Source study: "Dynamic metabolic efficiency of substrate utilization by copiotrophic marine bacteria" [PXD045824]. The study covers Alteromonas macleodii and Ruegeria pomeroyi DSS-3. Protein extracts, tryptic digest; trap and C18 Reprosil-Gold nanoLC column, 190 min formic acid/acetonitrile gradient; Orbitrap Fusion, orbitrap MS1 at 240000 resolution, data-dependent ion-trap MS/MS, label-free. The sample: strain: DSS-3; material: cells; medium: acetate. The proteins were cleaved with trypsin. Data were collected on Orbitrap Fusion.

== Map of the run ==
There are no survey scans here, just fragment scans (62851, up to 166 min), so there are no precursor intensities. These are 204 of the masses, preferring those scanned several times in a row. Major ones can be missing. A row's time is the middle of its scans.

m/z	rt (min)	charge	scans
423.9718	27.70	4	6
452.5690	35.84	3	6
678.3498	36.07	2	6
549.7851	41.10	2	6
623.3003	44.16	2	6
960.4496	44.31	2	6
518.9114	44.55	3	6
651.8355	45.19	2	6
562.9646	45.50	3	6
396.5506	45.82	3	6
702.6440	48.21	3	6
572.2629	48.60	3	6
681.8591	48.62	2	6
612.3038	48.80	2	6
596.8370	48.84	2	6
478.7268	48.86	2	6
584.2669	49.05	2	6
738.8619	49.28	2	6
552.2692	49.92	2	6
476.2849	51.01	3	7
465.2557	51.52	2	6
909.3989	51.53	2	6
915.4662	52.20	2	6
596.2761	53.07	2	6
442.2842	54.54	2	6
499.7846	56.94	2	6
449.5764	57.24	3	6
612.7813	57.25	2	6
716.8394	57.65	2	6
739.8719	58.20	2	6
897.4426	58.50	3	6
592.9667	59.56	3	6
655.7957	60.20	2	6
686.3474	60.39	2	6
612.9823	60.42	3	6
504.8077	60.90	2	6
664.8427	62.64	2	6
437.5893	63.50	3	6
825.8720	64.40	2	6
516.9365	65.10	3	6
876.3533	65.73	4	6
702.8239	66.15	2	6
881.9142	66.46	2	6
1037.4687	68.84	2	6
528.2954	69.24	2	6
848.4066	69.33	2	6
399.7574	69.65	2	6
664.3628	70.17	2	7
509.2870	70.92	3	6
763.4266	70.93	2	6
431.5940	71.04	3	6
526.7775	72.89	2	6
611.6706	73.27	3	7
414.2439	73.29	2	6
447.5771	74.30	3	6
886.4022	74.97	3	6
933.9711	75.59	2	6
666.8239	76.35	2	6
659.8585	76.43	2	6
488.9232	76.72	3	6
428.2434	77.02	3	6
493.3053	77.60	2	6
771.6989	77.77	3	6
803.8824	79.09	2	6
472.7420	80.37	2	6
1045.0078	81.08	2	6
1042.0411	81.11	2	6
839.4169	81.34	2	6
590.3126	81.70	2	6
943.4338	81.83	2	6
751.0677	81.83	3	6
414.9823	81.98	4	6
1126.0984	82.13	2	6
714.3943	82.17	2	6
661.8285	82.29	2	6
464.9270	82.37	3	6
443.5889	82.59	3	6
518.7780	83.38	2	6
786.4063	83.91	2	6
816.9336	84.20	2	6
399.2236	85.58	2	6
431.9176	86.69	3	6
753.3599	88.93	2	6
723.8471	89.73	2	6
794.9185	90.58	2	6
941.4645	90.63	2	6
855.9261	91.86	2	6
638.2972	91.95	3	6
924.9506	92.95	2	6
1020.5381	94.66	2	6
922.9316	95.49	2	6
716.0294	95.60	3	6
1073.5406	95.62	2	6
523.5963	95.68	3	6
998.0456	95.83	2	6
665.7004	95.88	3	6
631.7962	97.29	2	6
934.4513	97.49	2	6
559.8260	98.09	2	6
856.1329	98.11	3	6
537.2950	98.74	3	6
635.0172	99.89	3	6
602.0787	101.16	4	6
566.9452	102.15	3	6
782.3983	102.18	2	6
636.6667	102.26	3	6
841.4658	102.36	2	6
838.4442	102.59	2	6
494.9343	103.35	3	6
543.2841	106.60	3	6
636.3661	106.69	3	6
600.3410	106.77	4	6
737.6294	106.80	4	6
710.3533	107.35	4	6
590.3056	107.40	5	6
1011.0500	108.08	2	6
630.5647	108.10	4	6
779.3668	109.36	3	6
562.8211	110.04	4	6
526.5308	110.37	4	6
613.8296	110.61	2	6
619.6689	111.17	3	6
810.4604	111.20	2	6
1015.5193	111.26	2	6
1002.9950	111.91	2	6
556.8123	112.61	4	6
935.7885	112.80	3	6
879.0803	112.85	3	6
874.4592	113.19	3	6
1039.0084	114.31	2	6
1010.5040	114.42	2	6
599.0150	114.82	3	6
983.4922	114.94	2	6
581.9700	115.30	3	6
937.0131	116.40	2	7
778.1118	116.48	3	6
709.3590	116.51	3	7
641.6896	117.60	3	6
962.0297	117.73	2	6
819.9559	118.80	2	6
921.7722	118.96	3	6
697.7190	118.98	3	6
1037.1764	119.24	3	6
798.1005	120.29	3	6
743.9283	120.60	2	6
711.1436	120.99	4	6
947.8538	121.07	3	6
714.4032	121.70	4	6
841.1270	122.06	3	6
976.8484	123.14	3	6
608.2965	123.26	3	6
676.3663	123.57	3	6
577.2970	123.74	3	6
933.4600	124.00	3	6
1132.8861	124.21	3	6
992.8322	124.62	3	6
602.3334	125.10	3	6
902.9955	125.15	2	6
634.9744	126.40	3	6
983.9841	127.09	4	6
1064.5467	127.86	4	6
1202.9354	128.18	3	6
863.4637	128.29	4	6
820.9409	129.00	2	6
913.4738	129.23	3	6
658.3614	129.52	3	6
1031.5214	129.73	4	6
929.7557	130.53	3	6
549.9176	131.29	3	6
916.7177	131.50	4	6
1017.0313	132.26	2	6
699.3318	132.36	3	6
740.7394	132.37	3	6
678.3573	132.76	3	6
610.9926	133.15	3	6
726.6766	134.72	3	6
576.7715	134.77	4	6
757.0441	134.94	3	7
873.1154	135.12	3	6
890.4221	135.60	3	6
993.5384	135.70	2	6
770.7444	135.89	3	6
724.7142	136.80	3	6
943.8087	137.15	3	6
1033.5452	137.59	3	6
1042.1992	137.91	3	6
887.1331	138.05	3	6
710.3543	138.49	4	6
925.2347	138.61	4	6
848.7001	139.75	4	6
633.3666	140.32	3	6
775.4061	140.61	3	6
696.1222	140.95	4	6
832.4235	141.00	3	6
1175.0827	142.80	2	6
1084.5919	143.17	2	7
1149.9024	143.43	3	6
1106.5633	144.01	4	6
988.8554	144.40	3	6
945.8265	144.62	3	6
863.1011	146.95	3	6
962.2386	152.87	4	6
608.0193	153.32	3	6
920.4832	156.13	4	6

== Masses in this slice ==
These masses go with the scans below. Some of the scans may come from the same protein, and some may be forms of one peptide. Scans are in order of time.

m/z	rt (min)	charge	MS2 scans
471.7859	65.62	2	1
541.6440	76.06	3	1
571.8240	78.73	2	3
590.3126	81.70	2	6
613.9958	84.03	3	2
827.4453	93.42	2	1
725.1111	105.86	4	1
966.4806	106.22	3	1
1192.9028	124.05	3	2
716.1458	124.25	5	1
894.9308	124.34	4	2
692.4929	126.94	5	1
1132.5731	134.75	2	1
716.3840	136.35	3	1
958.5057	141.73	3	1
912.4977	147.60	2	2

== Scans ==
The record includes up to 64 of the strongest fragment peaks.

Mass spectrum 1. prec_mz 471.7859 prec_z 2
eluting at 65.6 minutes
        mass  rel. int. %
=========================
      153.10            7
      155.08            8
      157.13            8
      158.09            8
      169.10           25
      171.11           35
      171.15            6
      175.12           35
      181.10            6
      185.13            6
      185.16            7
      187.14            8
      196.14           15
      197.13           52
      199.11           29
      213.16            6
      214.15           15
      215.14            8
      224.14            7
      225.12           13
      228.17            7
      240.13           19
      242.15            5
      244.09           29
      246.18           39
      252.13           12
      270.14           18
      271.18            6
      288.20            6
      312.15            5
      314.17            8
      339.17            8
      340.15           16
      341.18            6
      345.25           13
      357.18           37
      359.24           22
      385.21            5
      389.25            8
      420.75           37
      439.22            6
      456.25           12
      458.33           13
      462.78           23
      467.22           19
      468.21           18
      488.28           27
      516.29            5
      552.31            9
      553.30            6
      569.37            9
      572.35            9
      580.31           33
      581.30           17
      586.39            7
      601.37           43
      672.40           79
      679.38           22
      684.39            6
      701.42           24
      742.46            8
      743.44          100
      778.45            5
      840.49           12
Likeliest peptide: QLDQLVVK
Certainty: 0.99
Other possibilities: none close
Protein: TrkA domain protein (SPO2952, Q5LP96)
Annotation:
246.18 y2+ +VK
345.25 y3+ +V
458.33 y4+ +L
586.39 y5+ +Q
701.42 y6+ +D
242.15 b2+ +QL
357.18 b3+ +D
228.17 y2-H2O+
569.37 y5-NH3+
684.39 y6-NH3+
224.14 b2-H2O+
225.12 b2-NH3+
339.17 b3-H2O+
340.15 b3-NH3+
467.22 b4-H2O+
468.21 b4-NH3+
580.31 b5-H2O+
679.38 b6-H2O+
778.45 b7-H2O+
214.15 a2+
462.78 precursor-H2O++
456.25 int DQLV
Looks chimeric with: TPAALEAIR/2 at m/z 471.27, with y1+ 175.12, b2+ 199.11, b3+ 270.14, y2+ 288.20, b4+ 341.18, y3+ 359.24, y4+ 488.28, y5+ 601.37, y6+ 672.40, y7+ 743.44, y8+ 840.49

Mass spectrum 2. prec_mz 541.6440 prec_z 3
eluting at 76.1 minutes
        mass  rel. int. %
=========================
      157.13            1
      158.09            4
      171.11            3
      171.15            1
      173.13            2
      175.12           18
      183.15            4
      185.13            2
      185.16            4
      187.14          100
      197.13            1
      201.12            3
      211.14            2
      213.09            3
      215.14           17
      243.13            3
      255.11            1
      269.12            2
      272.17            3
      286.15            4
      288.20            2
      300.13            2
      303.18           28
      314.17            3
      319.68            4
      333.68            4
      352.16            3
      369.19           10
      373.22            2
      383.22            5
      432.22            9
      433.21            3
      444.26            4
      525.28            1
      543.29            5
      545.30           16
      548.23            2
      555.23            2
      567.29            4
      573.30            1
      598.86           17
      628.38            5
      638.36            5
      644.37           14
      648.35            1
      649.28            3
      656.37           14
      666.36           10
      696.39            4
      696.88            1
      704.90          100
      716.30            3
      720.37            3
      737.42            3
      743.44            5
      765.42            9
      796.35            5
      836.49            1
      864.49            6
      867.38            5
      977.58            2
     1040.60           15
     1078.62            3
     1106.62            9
Likeliest peptide: TLPDRPTVVVLEQR
Certainty: 0.99
Other possibilities: none close
Protein: Zn-dependent hydrolase (SPO3068, Q5LNY5)
Annotation:
175.12 y1+ +R
303.18 y2+ +Q
432.22 y3+ +E
545.30 y4+ +L
644.37 y5+ +V
743.44 y6+ +V
1040.60 y9+ +PTV
598.86 y10++ +R
656.37 y11++ +D
704.90 y12++ +P
215.14 b2+ +TL
1078.62 b10+
158.09 y1-NH3+
286.15 y2-NH3+
314.17 y5-NH3++
696.39 y12-NH3++
197.13 b2-H2O+
187.14 a2+
173.13 int TV-CO
183.15 int LP-CO
201.12 int TV
211.14 int LP
213.09 int PD
243.13 int LE
369.19 int PDR
567.29 int PDRPT
666.36 int PDRPTV

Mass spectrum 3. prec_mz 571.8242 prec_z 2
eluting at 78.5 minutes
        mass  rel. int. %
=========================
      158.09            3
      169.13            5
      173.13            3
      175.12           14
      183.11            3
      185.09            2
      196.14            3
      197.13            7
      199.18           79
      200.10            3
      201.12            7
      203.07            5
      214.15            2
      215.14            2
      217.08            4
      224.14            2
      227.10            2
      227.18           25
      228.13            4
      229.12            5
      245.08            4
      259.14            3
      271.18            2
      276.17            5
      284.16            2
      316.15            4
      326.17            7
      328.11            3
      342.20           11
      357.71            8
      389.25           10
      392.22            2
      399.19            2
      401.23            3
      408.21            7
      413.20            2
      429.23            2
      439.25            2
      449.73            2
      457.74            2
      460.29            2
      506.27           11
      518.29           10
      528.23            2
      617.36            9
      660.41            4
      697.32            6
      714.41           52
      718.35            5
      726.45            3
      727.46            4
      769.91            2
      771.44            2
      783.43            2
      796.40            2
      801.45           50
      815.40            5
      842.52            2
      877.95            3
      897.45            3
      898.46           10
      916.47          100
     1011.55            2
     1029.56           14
Likeliest peptide: LLDSPVEITR
Certainty: 0.99
Other possibilities: none close
Protein: HAD-superfamily subfamily IIA hydrolase, TIGR01459 (SPO3151, Q5LNQ2)
Annotation:
175.12 y1+ +R
276.17 y2+ +T
389.25 y3+ +I
518.29 y4+ +E
617.36 y5+ +V
714.41 y6+ +P
357.71 y6++
801.45 y7+ +S
401.23 y7++
916.47 y8+ +D
1029.56 y9+ +L
227.18 b2+ +LL
342.20 b3+ +D
429.23 b4+ +S
158.09 y1-NH3+
259.14 y2-NH3+
783.43 y7-H2O+
392.22 y7-H2O++
898.46 y8-H2O+
449.73 y8-H2O++
1011.55 y9-H2O+
506.27 y9-H2O++
199.18 a2+
169.13 int PV-CO
185.09 int SP
197.13 int PV
201.12 int LD-CO
203.07 int DS
215.14 int IT
229.12 int LD
284.16 int SPV
316.15 int LDS
326.17 int PVE
399.19 int DSPV
413.20 int LDSP
439.25 int PVEI

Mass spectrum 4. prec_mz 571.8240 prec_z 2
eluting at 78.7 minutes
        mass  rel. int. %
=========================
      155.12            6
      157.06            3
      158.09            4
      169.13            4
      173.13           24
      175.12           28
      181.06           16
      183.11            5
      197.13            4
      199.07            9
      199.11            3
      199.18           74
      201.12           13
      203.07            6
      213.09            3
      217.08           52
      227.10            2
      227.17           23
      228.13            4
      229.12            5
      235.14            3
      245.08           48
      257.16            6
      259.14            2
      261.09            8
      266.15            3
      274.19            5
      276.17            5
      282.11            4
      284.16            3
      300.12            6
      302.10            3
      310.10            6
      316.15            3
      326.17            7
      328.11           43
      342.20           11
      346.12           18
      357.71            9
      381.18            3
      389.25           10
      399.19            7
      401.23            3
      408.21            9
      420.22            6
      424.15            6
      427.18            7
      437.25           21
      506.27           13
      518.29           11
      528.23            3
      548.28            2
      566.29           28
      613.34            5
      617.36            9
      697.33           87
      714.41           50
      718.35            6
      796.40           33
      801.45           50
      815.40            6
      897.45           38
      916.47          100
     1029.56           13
Same precursor as scan 3 and at about the same time. The peaks in common include scan 3's y4+, y5+, y6+, y6++, y7+, y7++, y8+ and y9+.
Likeliest peptide: LLDSPVEITR
Certainty: 0.99
Other possibilities: none close
Protein: HAD-superfamily subfamily IIA hydrolase, TIGR01459 (SPO3151, Q5LNQ2)
Annotation:
175.12 y1+ +R
276.17 y2+ +T
389.25 y3+ +I
518.29 y4+ +E
617.36 y5+ +V
714.41 y6+ +P
357.71 y6++
801.45 y7+ +S
401.23 y7++
916.47 y8+ +D
1029.56 y9+ +L
227.17 b2+ +LL
342.20 b3+ +D
158.09 y1-NH3+
259.14 y2-NH3+
506.27 y9-H2O++
199.18 a2+
169.13 int PV-CO
197.13 int PV
201.12 int LD-CO
203.07 int DS
229.12 int LD
266.15 int SPV-H2O
282.11 int DSP-H2O
284.16 int SPV
300.12 int DSP
316.15 int LDS
326.17 int PVE
399.19 int DSPV
Looks chimeric with: DETVMEYVR/2 at m/z 571.26, with b2+ 245.08, y2+ 274.19, b3+ 346.12, y3+ 437.25, y4+ 566.29, y5+ 697.33, y6+ 796.40, y7+ 897.45

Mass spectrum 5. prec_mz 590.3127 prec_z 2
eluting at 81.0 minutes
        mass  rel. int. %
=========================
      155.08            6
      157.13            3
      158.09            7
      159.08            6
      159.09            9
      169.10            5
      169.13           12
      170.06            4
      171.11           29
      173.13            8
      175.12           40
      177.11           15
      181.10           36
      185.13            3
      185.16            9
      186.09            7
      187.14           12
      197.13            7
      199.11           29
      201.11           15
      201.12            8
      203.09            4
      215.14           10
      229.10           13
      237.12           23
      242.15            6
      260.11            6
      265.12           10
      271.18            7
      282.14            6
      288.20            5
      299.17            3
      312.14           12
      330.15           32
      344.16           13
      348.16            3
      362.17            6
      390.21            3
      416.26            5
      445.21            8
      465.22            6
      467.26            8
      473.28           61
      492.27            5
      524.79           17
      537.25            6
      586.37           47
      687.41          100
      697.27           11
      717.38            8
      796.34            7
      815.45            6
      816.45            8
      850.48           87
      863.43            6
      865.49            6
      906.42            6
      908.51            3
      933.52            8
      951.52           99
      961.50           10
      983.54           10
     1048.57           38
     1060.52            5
Likeliest peptide: MPTYTIGQLR
Certainty: 0.99
Other possibilities: none close
Protein: HAD-superfamily subfamily IIA hydrolase, TIGR01459 (SPO3151, Q5LNQ2)
Annotation:
175.12 y1+ +R
288.20 y2+ +L
416.26 y3+ +Q
473.28 y4+ +G
586.37 y5+ +I
687.41 y6+ +T
850.48 y7+ +Y
951.52 y8+ +T
1048.57 y9+ +P
524.79 y9++
229.10 b2+ +MP
330.15 b3+ +T
158.09 y1-NH3+
271.18 y2-NH3+
933.52 y8-H2O+
467.26 y8-H2O++
312.14 b3-H2O+
201.11 a2+
171.11 int IG
181.10 int PT-H2O
186.09 int GQ
187.14 int TI-CO
197.13 int TI-H2O
199.11 int PT
215.14 int TI
237.12 int TY-CO
242.15 int QL
265.12 int TY
299.17 int IGQ
344.16 int PTY-H2O
362.17 int PTY

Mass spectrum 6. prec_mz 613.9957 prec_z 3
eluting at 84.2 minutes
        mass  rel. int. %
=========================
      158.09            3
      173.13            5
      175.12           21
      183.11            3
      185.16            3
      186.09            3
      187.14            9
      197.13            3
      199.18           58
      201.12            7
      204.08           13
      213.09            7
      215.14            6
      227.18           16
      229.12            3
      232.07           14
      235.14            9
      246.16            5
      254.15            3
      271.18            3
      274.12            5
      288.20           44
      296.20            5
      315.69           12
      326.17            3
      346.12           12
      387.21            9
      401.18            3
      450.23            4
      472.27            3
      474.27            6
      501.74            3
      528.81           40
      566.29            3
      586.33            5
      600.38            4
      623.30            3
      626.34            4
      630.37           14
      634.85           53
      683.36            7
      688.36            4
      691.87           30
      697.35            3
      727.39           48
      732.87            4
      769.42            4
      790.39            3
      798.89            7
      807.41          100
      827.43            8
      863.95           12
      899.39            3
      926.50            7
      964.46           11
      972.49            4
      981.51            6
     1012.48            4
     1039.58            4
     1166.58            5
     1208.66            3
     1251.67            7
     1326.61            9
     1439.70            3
Likeliest peptide: LLC(cam)ANPDIVVDRGEIR
Certainty: 0.99
Other possibilities: none close
Protein: HAD-superfamily subfamily IIA hydrolase, TIGR01459 (SPO3151, Q5LNQ2)
Annotation:
175.12 y1+ +R
288.20 y2+ +I
474.27 y4+ +GE
630.37 y5+ +R
315.69 y5++
472.27 y8++ +VVD
528.81 y9++ +I
586.33 y10++ +D
634.85 y11++ +P
691.87 y12++ +N
727.39 y13++ +A
807.41 y14++ +C(cam)
863.95 y15++ +L
227.18 b2+ +LL
387.21 b3+ +C(cam)
158.09 y1-NH3+
271.18 y2-NH3+
827.43 y7-NH3+
926.50 y8-NH3+
1039.58 y9-NH3+
1251.67 y11-NH3+
626.34 y11-NH3++
683.36 y12-NH3++
798.89 y14-NH3++
199.18 a2+
186.09 int AN
201.12 int DI-CO
204.08 int C(cam)A-CO
213.09 int PD
229.12 int DI
232.07 int C(cam)A
274.12 int LC(cam)
326.17 int PDI
346.12 int C(cam)AN

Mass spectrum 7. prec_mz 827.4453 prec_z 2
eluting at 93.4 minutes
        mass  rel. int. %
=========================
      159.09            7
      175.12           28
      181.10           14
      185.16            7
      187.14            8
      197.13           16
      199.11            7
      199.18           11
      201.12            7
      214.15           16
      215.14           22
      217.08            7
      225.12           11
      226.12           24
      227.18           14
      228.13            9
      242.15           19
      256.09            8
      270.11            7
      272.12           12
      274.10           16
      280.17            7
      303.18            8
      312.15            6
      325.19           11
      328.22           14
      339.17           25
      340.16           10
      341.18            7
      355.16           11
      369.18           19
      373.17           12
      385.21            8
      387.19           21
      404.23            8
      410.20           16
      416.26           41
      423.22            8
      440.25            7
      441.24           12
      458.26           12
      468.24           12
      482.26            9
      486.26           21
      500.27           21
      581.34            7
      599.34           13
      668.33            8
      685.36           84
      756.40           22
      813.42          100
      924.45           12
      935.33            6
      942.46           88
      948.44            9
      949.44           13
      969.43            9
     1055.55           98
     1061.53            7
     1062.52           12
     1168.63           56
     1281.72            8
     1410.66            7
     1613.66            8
Likeliest peptide: VGDTLLLEGAPGDIQR
Certainty: 0.99
Other possibilities: none close
Protein: TrkA domain protein (SPO2952, Q5LP96)
Annotation:
175.12 y1+ +R
303.18 y2+ +Q
416.26 y3+ +I
685.36 y6+ +PGD
756.40 y7+ +A
813.42 y8+ +G
942.46 y9+ +E
1055.55 y10+ +L
1168.63 y11+ +L
1281.72 y12+ +L
272.12 b3+ +VGD
373.17 b4+ +T
486.26 b5+ +L
599.34 b6+ +L
668.33 y6-NH3+
924.45 y9-H2O+
355.16 b4-H2O+
468.24 b5-H2O+
458.26 a5+
187.14 int TL-CO
197.13 int TL-H2O
199.18 int LL-CO
214.15 int IQ-CO
215.14 int TL
217.08 int DT
226.12 int GAP
227.18 int LL
242.15 int IQ
256.09 int GDT-H2O
270.11 int PGD
274.10 int GDT
328.22 int TLL
387.19 int GDTL

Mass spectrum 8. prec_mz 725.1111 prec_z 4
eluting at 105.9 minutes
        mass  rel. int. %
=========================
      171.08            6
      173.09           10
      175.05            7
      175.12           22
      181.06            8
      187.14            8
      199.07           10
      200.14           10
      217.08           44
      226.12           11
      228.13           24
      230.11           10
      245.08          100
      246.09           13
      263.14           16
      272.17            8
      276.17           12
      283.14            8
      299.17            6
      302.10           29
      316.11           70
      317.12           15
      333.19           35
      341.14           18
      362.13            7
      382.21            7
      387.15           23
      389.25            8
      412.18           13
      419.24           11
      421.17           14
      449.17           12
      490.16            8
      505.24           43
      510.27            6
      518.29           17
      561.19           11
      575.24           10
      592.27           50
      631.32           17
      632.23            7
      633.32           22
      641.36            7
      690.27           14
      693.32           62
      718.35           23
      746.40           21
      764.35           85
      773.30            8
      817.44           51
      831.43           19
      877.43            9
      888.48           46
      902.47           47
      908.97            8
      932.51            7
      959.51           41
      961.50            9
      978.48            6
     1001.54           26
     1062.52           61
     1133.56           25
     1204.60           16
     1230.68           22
Likeliest peptide: AGVATQLSQFKVPQDAYDTIATSGDSAR
Certainty: 0.90
Other possibilities: none close
Protein: HAD-superfamily subfamily IIA hydrolase, TIGR01459 (SPO3151, Q5LNQ2)
Annotation:
175.12 y1+ +R
333.19 y3+ +SA
505.24 y5+ +GD
592.27 y6+ +S
693.32 y7+ +T
764.35 y8+ +A
877.43 y9+ +I
978.48 y10+ +T
228.13 b3+ +AGV
299.17 b4+ +A
641.36 b7+ +TQL
1230.68 b12+
575.24 y6-NH3+
382.21 b5-H2O+
510.27 b6-H2O+
200.14 a3+
341.14 int PQD
412.18 int PQDA
690.27 int PQDAYD

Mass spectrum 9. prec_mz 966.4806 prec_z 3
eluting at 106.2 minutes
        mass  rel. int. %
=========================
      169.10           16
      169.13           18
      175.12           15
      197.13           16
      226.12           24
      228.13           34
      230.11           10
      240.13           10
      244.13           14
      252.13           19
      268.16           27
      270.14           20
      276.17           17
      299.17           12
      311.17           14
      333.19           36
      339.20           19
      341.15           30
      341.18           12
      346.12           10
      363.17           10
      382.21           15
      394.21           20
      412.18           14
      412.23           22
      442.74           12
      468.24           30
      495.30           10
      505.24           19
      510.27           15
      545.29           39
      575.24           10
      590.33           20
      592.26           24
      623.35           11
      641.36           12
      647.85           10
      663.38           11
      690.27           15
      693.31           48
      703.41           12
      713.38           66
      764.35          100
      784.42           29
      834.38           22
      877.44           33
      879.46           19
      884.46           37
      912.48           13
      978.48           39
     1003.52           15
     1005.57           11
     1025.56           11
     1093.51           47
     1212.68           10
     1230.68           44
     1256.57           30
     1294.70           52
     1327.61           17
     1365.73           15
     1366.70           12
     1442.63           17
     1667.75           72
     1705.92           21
The same neutral mass as scan 8, in a different charge state and at about the same time. Shared peaks include scan 8's y1+, y3+, y5+, y6+, y7+, y8+, y9+ and y10+.
Likeliest peptide: AGVATQLSQFKVPQDAYDTIATSGDSAR
Certainty: 0.99
Other possibilities: none close
Protein: HAD-superfamily subfamily IIA hydrolase, TIGR01459 (SPO3151, Q5LNQ2)
Annotation:
175.12 y1+ +R
333.19 y3+ +SA
505.24 y5+ +GD
592.26 y6+ +S
693.31 y7+ +T
764.35 y8+ +A
877.44 y9+ +I
978.48 y10+ +T
1093.51 y11+ +D
1256.57 y12+ +Y
1327.61 y13+ +A
1442.63 y14+ +D
1667.75 y16+ +PQ
834.38 y16++
228.13 b3+ +AGV
299.17 b4+ +A
641.36 b7+ +TQL
1003.52 b10+ +SQF
1230.68 b12+ +KV
575.24 y6-NH3+
382.21 b5-H2O+
510.27 b6-H2O+
623.35 b7-H2O+
1212.68 b12-H2O+
169.13 int VP-CO
197.13 int VP
226.12 int PQ
230.11 int TQ
276.17 int FK
341.15 int PQD
363.17 int SQF
412.18 int PQDA
690.27 int PQDAYD

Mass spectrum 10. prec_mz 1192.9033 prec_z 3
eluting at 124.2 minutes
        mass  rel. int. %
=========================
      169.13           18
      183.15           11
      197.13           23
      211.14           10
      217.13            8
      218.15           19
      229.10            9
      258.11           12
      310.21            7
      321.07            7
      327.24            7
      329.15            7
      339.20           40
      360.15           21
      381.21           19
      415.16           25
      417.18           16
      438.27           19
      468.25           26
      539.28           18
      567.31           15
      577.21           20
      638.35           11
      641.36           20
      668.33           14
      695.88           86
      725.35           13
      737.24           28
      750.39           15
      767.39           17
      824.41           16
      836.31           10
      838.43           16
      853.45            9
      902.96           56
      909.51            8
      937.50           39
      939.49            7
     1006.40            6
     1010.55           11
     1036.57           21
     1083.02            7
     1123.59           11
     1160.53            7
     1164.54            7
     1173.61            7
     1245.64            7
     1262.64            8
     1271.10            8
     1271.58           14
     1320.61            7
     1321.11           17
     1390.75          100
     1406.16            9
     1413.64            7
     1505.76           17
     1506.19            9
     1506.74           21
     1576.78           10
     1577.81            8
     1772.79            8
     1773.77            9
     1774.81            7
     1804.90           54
Likeliest peptide: VPLQEAEGIVC(cam)C(cam)GPFDPMADPAVNRPDFLYAK
Certainty: 0.98
Other possibilities: none close
Protein: HAD-superfamily subfamily IIA hydrolase, TIGR01459 (SPO3151, Q5LNQ2)
Annotation:
218.15 y2+ +AK
381.21 y3+ +Y
641.36 y5+ +FL
853.45 y7+ +PD
1123.59 y9+ +NR
1390.75 y12+ +PAV
695.88 y12++
1505.76 y13+ +D
1804.90 y16+ +PMA
902.96 y16++
1320.61 y23++
197.13 b2+ +VP
310.21 b3+ +L
438.27 b4+ +Q
567.31 b5+ +E
638.35 b6+ +A
767.39 b7+ +E
824.41 b8+ +G
937.50 b9+ +I
1036.57 b10+ +V
1413.64 b13+ +C(cam)C(cam)G
1772.79 b16+ +PFD
169.13 a2+
909.51 a9+
183.15 int PL-CO
211.14 int PL
229.10 int PM
258.11 int QE
321.07 int C(cam)C(cam)
329.15 int QEA
339.20 int PLQ
360.15 int PFD
415.16 int DPMA
417.18 int GPFD
468.25 int PLQE
668.33 int PLQEAE
1321.11 y23++ M+1

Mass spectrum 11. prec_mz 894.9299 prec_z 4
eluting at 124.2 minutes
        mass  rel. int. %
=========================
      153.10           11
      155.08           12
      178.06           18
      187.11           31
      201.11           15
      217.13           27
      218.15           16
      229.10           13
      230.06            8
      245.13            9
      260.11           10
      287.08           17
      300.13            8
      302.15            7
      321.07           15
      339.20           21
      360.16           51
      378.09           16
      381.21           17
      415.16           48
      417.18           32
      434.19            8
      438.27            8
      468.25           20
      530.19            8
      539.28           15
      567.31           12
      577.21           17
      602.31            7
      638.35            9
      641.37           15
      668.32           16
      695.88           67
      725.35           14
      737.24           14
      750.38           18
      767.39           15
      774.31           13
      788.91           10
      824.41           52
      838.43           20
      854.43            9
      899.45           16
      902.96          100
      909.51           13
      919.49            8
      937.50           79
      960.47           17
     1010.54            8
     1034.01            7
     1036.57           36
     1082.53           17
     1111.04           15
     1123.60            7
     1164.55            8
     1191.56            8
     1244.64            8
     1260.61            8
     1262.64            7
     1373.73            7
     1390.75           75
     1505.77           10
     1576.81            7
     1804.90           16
Same neutral mass as scan 10, in a different charge state and at about the same time. Shared peaks include that scan's y3+, y5+, y9+, y12+, y12++, y13+, y16+ and y16++.
Likeliest peptide: VPLQEAEGIVC(cam)C(cam)GPFDPMADPAVNRPDFLYAK
Certainty: 0.98
Other possibilities: none close
Protein: HAD-superfamily subfamily IIA hydrolase, TIGR01459 (SPO3151, Q5LNQ2)
Annotation:
218.15 y2+ +AK
381.21 y3+ +Y
641.37 y5+ +FL
1123.60 y9+
1390.75 y12+ +PAV
695.88 y12++
1505.77 y13+ +D
1576.81 y14+ +A
788.91 y14++
854.43 y15++ +M
1804.90 y16+ +P
902.96 y16++
602.31 y16+++
960.47 y17++ +D
1034.01 y18++ +F
1082.53 y19++ +P
1111.04 y20++ +G
438.27 b4+
567.31 b5+ +E
638.35 b6+ +A
767.39 b7+ +E
824.41 b8+ +G
937.50 b9+ +I
1036.57 b10+ +V
1373.73 y12-NH3+
919.49 b9-H2O+
909.51 a9+
155.08 int GP
201.11 int PM-CO
217.13 int PF-CO
229.10 int PM
245.13 int PF
260.11 int VC(cam)
302.15 int GPF
321.07 int C(cam)C(cam)
339.20 int PLQ
360.16 int PFD
378.09 int C(cam)C(cam)G
415.16 int DPMA
417.18 int GPFD
468.25 int PLQE
539.28 int PLQEA
668.32 int PLQEAE

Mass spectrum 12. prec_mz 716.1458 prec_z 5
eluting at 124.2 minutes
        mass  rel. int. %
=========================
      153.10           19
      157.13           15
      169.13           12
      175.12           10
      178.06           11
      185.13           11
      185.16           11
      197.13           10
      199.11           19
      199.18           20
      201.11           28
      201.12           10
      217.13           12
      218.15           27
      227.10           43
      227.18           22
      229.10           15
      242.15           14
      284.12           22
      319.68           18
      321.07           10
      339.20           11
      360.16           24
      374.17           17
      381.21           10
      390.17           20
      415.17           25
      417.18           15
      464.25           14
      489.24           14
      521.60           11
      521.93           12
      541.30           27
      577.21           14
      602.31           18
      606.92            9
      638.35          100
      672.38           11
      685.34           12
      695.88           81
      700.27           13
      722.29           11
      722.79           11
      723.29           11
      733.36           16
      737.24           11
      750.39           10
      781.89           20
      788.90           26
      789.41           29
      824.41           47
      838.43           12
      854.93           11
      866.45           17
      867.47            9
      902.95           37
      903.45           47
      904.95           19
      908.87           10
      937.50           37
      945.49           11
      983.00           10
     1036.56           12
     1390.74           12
Same neutral mass as scan 11, at another charge and at about the same time. The peaks in common include scan 11's b10+, y2+, y3+, y12+, y12++, y14++, y16++ and y16+++.
Likeliest peptide: VPLQEAEGIVC(cam)C(cam)GPFDPMADPAVNRPDFLYAK
Certainty: 0.90
Other possibilities: none close
Protein: HAD-superfamily subfamily IIA hydrolase, TIGR01459 (SPO3151, Q5LNQ2)
Annotation:
218.15 y2+ +AK
381.21 y3+ +Y
1390.74 y12+
695.88 y12++
464.25 y12+++
788.90 y14++ +AD
902.95 y16++ +PM
602.31 y16+++
197.13 b2+ +VP
638.35 b6+
824.41 b8+ +EG
937.50 b9+ +I
1036.56 b10+ +V
201.12 y2-NH3+
169.13 a2+
284.12 int ADP
339.20 int PLQ
360.16 int PFD
415.17 int DPMA
417.18 int GPFD
789.41 y14++ M+1
903.45 y16++ M+1

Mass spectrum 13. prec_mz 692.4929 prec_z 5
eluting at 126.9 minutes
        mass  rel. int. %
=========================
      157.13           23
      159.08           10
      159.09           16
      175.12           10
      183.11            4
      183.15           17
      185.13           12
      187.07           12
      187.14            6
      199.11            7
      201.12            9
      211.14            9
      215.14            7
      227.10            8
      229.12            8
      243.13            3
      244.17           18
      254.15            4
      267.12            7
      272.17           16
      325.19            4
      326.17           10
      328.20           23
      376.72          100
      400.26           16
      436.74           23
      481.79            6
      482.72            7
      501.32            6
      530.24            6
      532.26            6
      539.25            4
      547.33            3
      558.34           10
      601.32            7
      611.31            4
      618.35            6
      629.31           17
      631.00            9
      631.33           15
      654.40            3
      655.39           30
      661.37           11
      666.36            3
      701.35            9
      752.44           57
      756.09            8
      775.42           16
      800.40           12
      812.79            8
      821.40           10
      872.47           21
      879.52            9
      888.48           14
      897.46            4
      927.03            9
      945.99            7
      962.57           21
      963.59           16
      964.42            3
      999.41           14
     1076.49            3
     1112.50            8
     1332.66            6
Likeliest peptide: no peptide assigned
Part of the spectrum fits: MYFEGLEELPLPPGAVVGR/3 at m/z 692.03, with y1+ 175.12, y5+ 501.32, y6+ 558.34, y7+ 655.39, y8+ 752.44, y10+ 962.57, b8+ 999.41, b9+ 1112.50

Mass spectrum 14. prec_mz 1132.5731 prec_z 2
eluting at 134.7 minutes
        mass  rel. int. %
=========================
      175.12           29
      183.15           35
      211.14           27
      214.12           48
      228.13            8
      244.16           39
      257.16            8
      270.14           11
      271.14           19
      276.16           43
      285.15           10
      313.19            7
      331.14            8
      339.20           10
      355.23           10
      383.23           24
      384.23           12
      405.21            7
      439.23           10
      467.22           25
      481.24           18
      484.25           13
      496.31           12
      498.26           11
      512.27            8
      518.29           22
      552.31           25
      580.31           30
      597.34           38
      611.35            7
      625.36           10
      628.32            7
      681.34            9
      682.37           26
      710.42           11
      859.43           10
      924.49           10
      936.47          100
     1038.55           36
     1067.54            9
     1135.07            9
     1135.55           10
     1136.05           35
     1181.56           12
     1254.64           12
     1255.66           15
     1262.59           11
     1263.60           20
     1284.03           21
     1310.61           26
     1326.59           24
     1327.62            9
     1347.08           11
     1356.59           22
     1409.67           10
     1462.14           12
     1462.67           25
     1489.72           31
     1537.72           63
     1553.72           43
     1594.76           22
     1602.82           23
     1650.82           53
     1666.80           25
Likeliest peptide: not identified

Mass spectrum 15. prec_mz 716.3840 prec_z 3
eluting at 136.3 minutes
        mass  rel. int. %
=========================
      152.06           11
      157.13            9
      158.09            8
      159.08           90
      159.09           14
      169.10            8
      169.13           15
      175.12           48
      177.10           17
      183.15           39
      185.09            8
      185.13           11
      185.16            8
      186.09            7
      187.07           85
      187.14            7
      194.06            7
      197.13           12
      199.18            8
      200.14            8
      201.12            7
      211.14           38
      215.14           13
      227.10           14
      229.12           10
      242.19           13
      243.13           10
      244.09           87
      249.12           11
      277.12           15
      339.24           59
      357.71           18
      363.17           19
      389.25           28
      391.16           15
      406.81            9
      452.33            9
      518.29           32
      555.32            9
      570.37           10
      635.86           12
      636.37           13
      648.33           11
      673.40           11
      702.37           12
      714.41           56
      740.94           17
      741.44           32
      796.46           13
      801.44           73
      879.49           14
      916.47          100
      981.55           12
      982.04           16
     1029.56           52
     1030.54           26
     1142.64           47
Against scan 3, the neutral mass is about 1004.50 Da heavier. The peaks in common include scan 3's y1+, y3+, y4+, y6+, y6++, y7+, y8+ and y9+.
Likeliest peptide: DAGFFEPLKLLDSPVEITR
Certainty: 0.99
Other possibilities: none close
Protein: HAD-superfamily subfamily IIA hydrolase, TIGR01459 (SPO3151, Q5LNQ2)
Annotation:
175.12 y1+ +R
389.25 y3+ +IT
518.29 y4+ +E
714.41 y6+ +PV
357.71 y6++
801.44 y7+ +S
916.47 y8+ +D
1029.56 y9+ +L
1142.64 y10+ +L
635.86 y11++ +K
740.94 y13++ +PL
187.07 b2+ +DA
244.09 b3+ +G
391.16 b4+ +F
158.09 y1-NH3+
796.46 y14-H2O++
159.08 a2+
363.17 a4+
169.13 int PV-CO
183.15 int PL-CO
185.09 int SP
187.14 int IT-CO
197.13 int PV
201.12 int LD-CO
211.14 int PL
215.14 int IT
227.10 int EP
229.12 int LD
242.19 int LK
243.13 int EI
249.12 int FE-CO
277.12 int FE
339.24 int PLK

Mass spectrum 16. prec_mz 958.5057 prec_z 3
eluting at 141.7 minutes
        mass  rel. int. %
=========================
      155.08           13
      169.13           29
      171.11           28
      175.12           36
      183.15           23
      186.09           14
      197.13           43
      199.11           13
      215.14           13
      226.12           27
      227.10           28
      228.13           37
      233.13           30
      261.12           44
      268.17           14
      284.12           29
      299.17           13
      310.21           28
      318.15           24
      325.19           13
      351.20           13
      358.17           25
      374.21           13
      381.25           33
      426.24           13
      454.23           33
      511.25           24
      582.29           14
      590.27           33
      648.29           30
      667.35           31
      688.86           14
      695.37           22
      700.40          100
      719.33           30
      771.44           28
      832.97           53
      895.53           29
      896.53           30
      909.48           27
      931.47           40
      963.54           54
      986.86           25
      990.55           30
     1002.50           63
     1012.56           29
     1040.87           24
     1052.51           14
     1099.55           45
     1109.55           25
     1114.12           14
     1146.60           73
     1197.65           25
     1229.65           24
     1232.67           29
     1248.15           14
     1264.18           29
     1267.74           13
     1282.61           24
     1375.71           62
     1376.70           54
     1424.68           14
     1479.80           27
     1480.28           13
Likeliest peptide: none found

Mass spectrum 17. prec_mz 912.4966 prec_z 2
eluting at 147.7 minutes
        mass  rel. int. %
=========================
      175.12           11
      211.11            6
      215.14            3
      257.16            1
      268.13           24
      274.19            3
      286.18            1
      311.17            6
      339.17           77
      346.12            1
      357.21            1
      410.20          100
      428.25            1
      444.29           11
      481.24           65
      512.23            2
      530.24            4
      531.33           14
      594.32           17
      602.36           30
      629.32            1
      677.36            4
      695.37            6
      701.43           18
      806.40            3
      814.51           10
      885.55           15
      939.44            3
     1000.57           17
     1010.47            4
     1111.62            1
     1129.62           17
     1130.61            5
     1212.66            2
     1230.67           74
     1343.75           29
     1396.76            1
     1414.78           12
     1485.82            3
Likeliest peptide: unidentified

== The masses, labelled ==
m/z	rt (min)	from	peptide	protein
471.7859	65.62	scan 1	QLDQLVVK	TrkA domain protein (Q5LP96)
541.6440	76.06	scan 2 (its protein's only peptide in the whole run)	TLPDRPTVVVLEQR	Zn-dependent hydrolase (Q5LNY5) (rests on one peptide)
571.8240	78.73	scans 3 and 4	LLDSPVEITR	HAD-superfamily subfamily IIA hydrolase, TIGR01459 (Q5LNQ2)
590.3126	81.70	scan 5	MPTYTIGQLR	HAD-superfamily subfamily IIA hydrolase, TIGR01459 (Q5LNQ2)
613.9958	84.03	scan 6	LLC(cam)ANPDIVVDRGEIR	HAD-superfamily subfamily IIA hydrolase, TIGR01459 (Q5LNQ2)
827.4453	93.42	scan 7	VGDTLLLEGAPGDIQR	TrkA domain protein (Q5LP96)
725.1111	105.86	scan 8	AGVATQLSQFKVPQDAYDTIATSGDSAR	HAD-superfamily subfamily IIA hydrolase, TIGR01459 (Q5LNQ2)
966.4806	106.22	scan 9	AGVATQLSQFKVPQDAYDTIATSGDSAR	HAD-superfamily subfamily IIA hydrolase, TIGR01459 (Q5LNQ2)
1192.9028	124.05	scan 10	VPLQEAEGIVC(cam)C(cam)GPFDPMADPAVNRPDFLYAK	HAD-superfamily subfamily IIA hydrolase, TIGR01459 (Q5LNQ2)
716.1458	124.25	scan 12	VPLQEAEGIVC(cam)C(cam)GPFDPMADPAVNRPDFLYAK	HAD-superfamily subfamily IIA hydrolase, TIGR01459 (Q5LNQ2)
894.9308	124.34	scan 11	VPLQEAEGIVC(cam)C(cam)GPFDPMADPAVNRPDFLYAK	HAD-superfamily subfamily IIA hydrolase, TIGR01459 (Q5LNQ2)
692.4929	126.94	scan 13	unknown	-
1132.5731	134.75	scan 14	unknown	-
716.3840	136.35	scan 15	DAGFFEPLKLLDSPVEITR	HAD-superfamily subfamily IIA hydrolase, TIGR01459 (Q5LNQ2)
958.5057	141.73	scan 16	unknown	-
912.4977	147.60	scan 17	unknown	-

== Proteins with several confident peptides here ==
- Scans 1 and 7: 2 peptides of TrkA domain protein (SPO2952, Q5LP96). These scans cover residues 354-377 of its 592 residues.
- Scans 3, 4, 5, 6, 8, 9, 10, 11, 12 and 15: 6 peptides of HAD-superfamily subfamily IIA hydrolase, TIGR01459 (SPO3151, Q5LNQ2). These scans cover residues 61-88, 109-159, 165-180 and 282-291 of its 291 residues.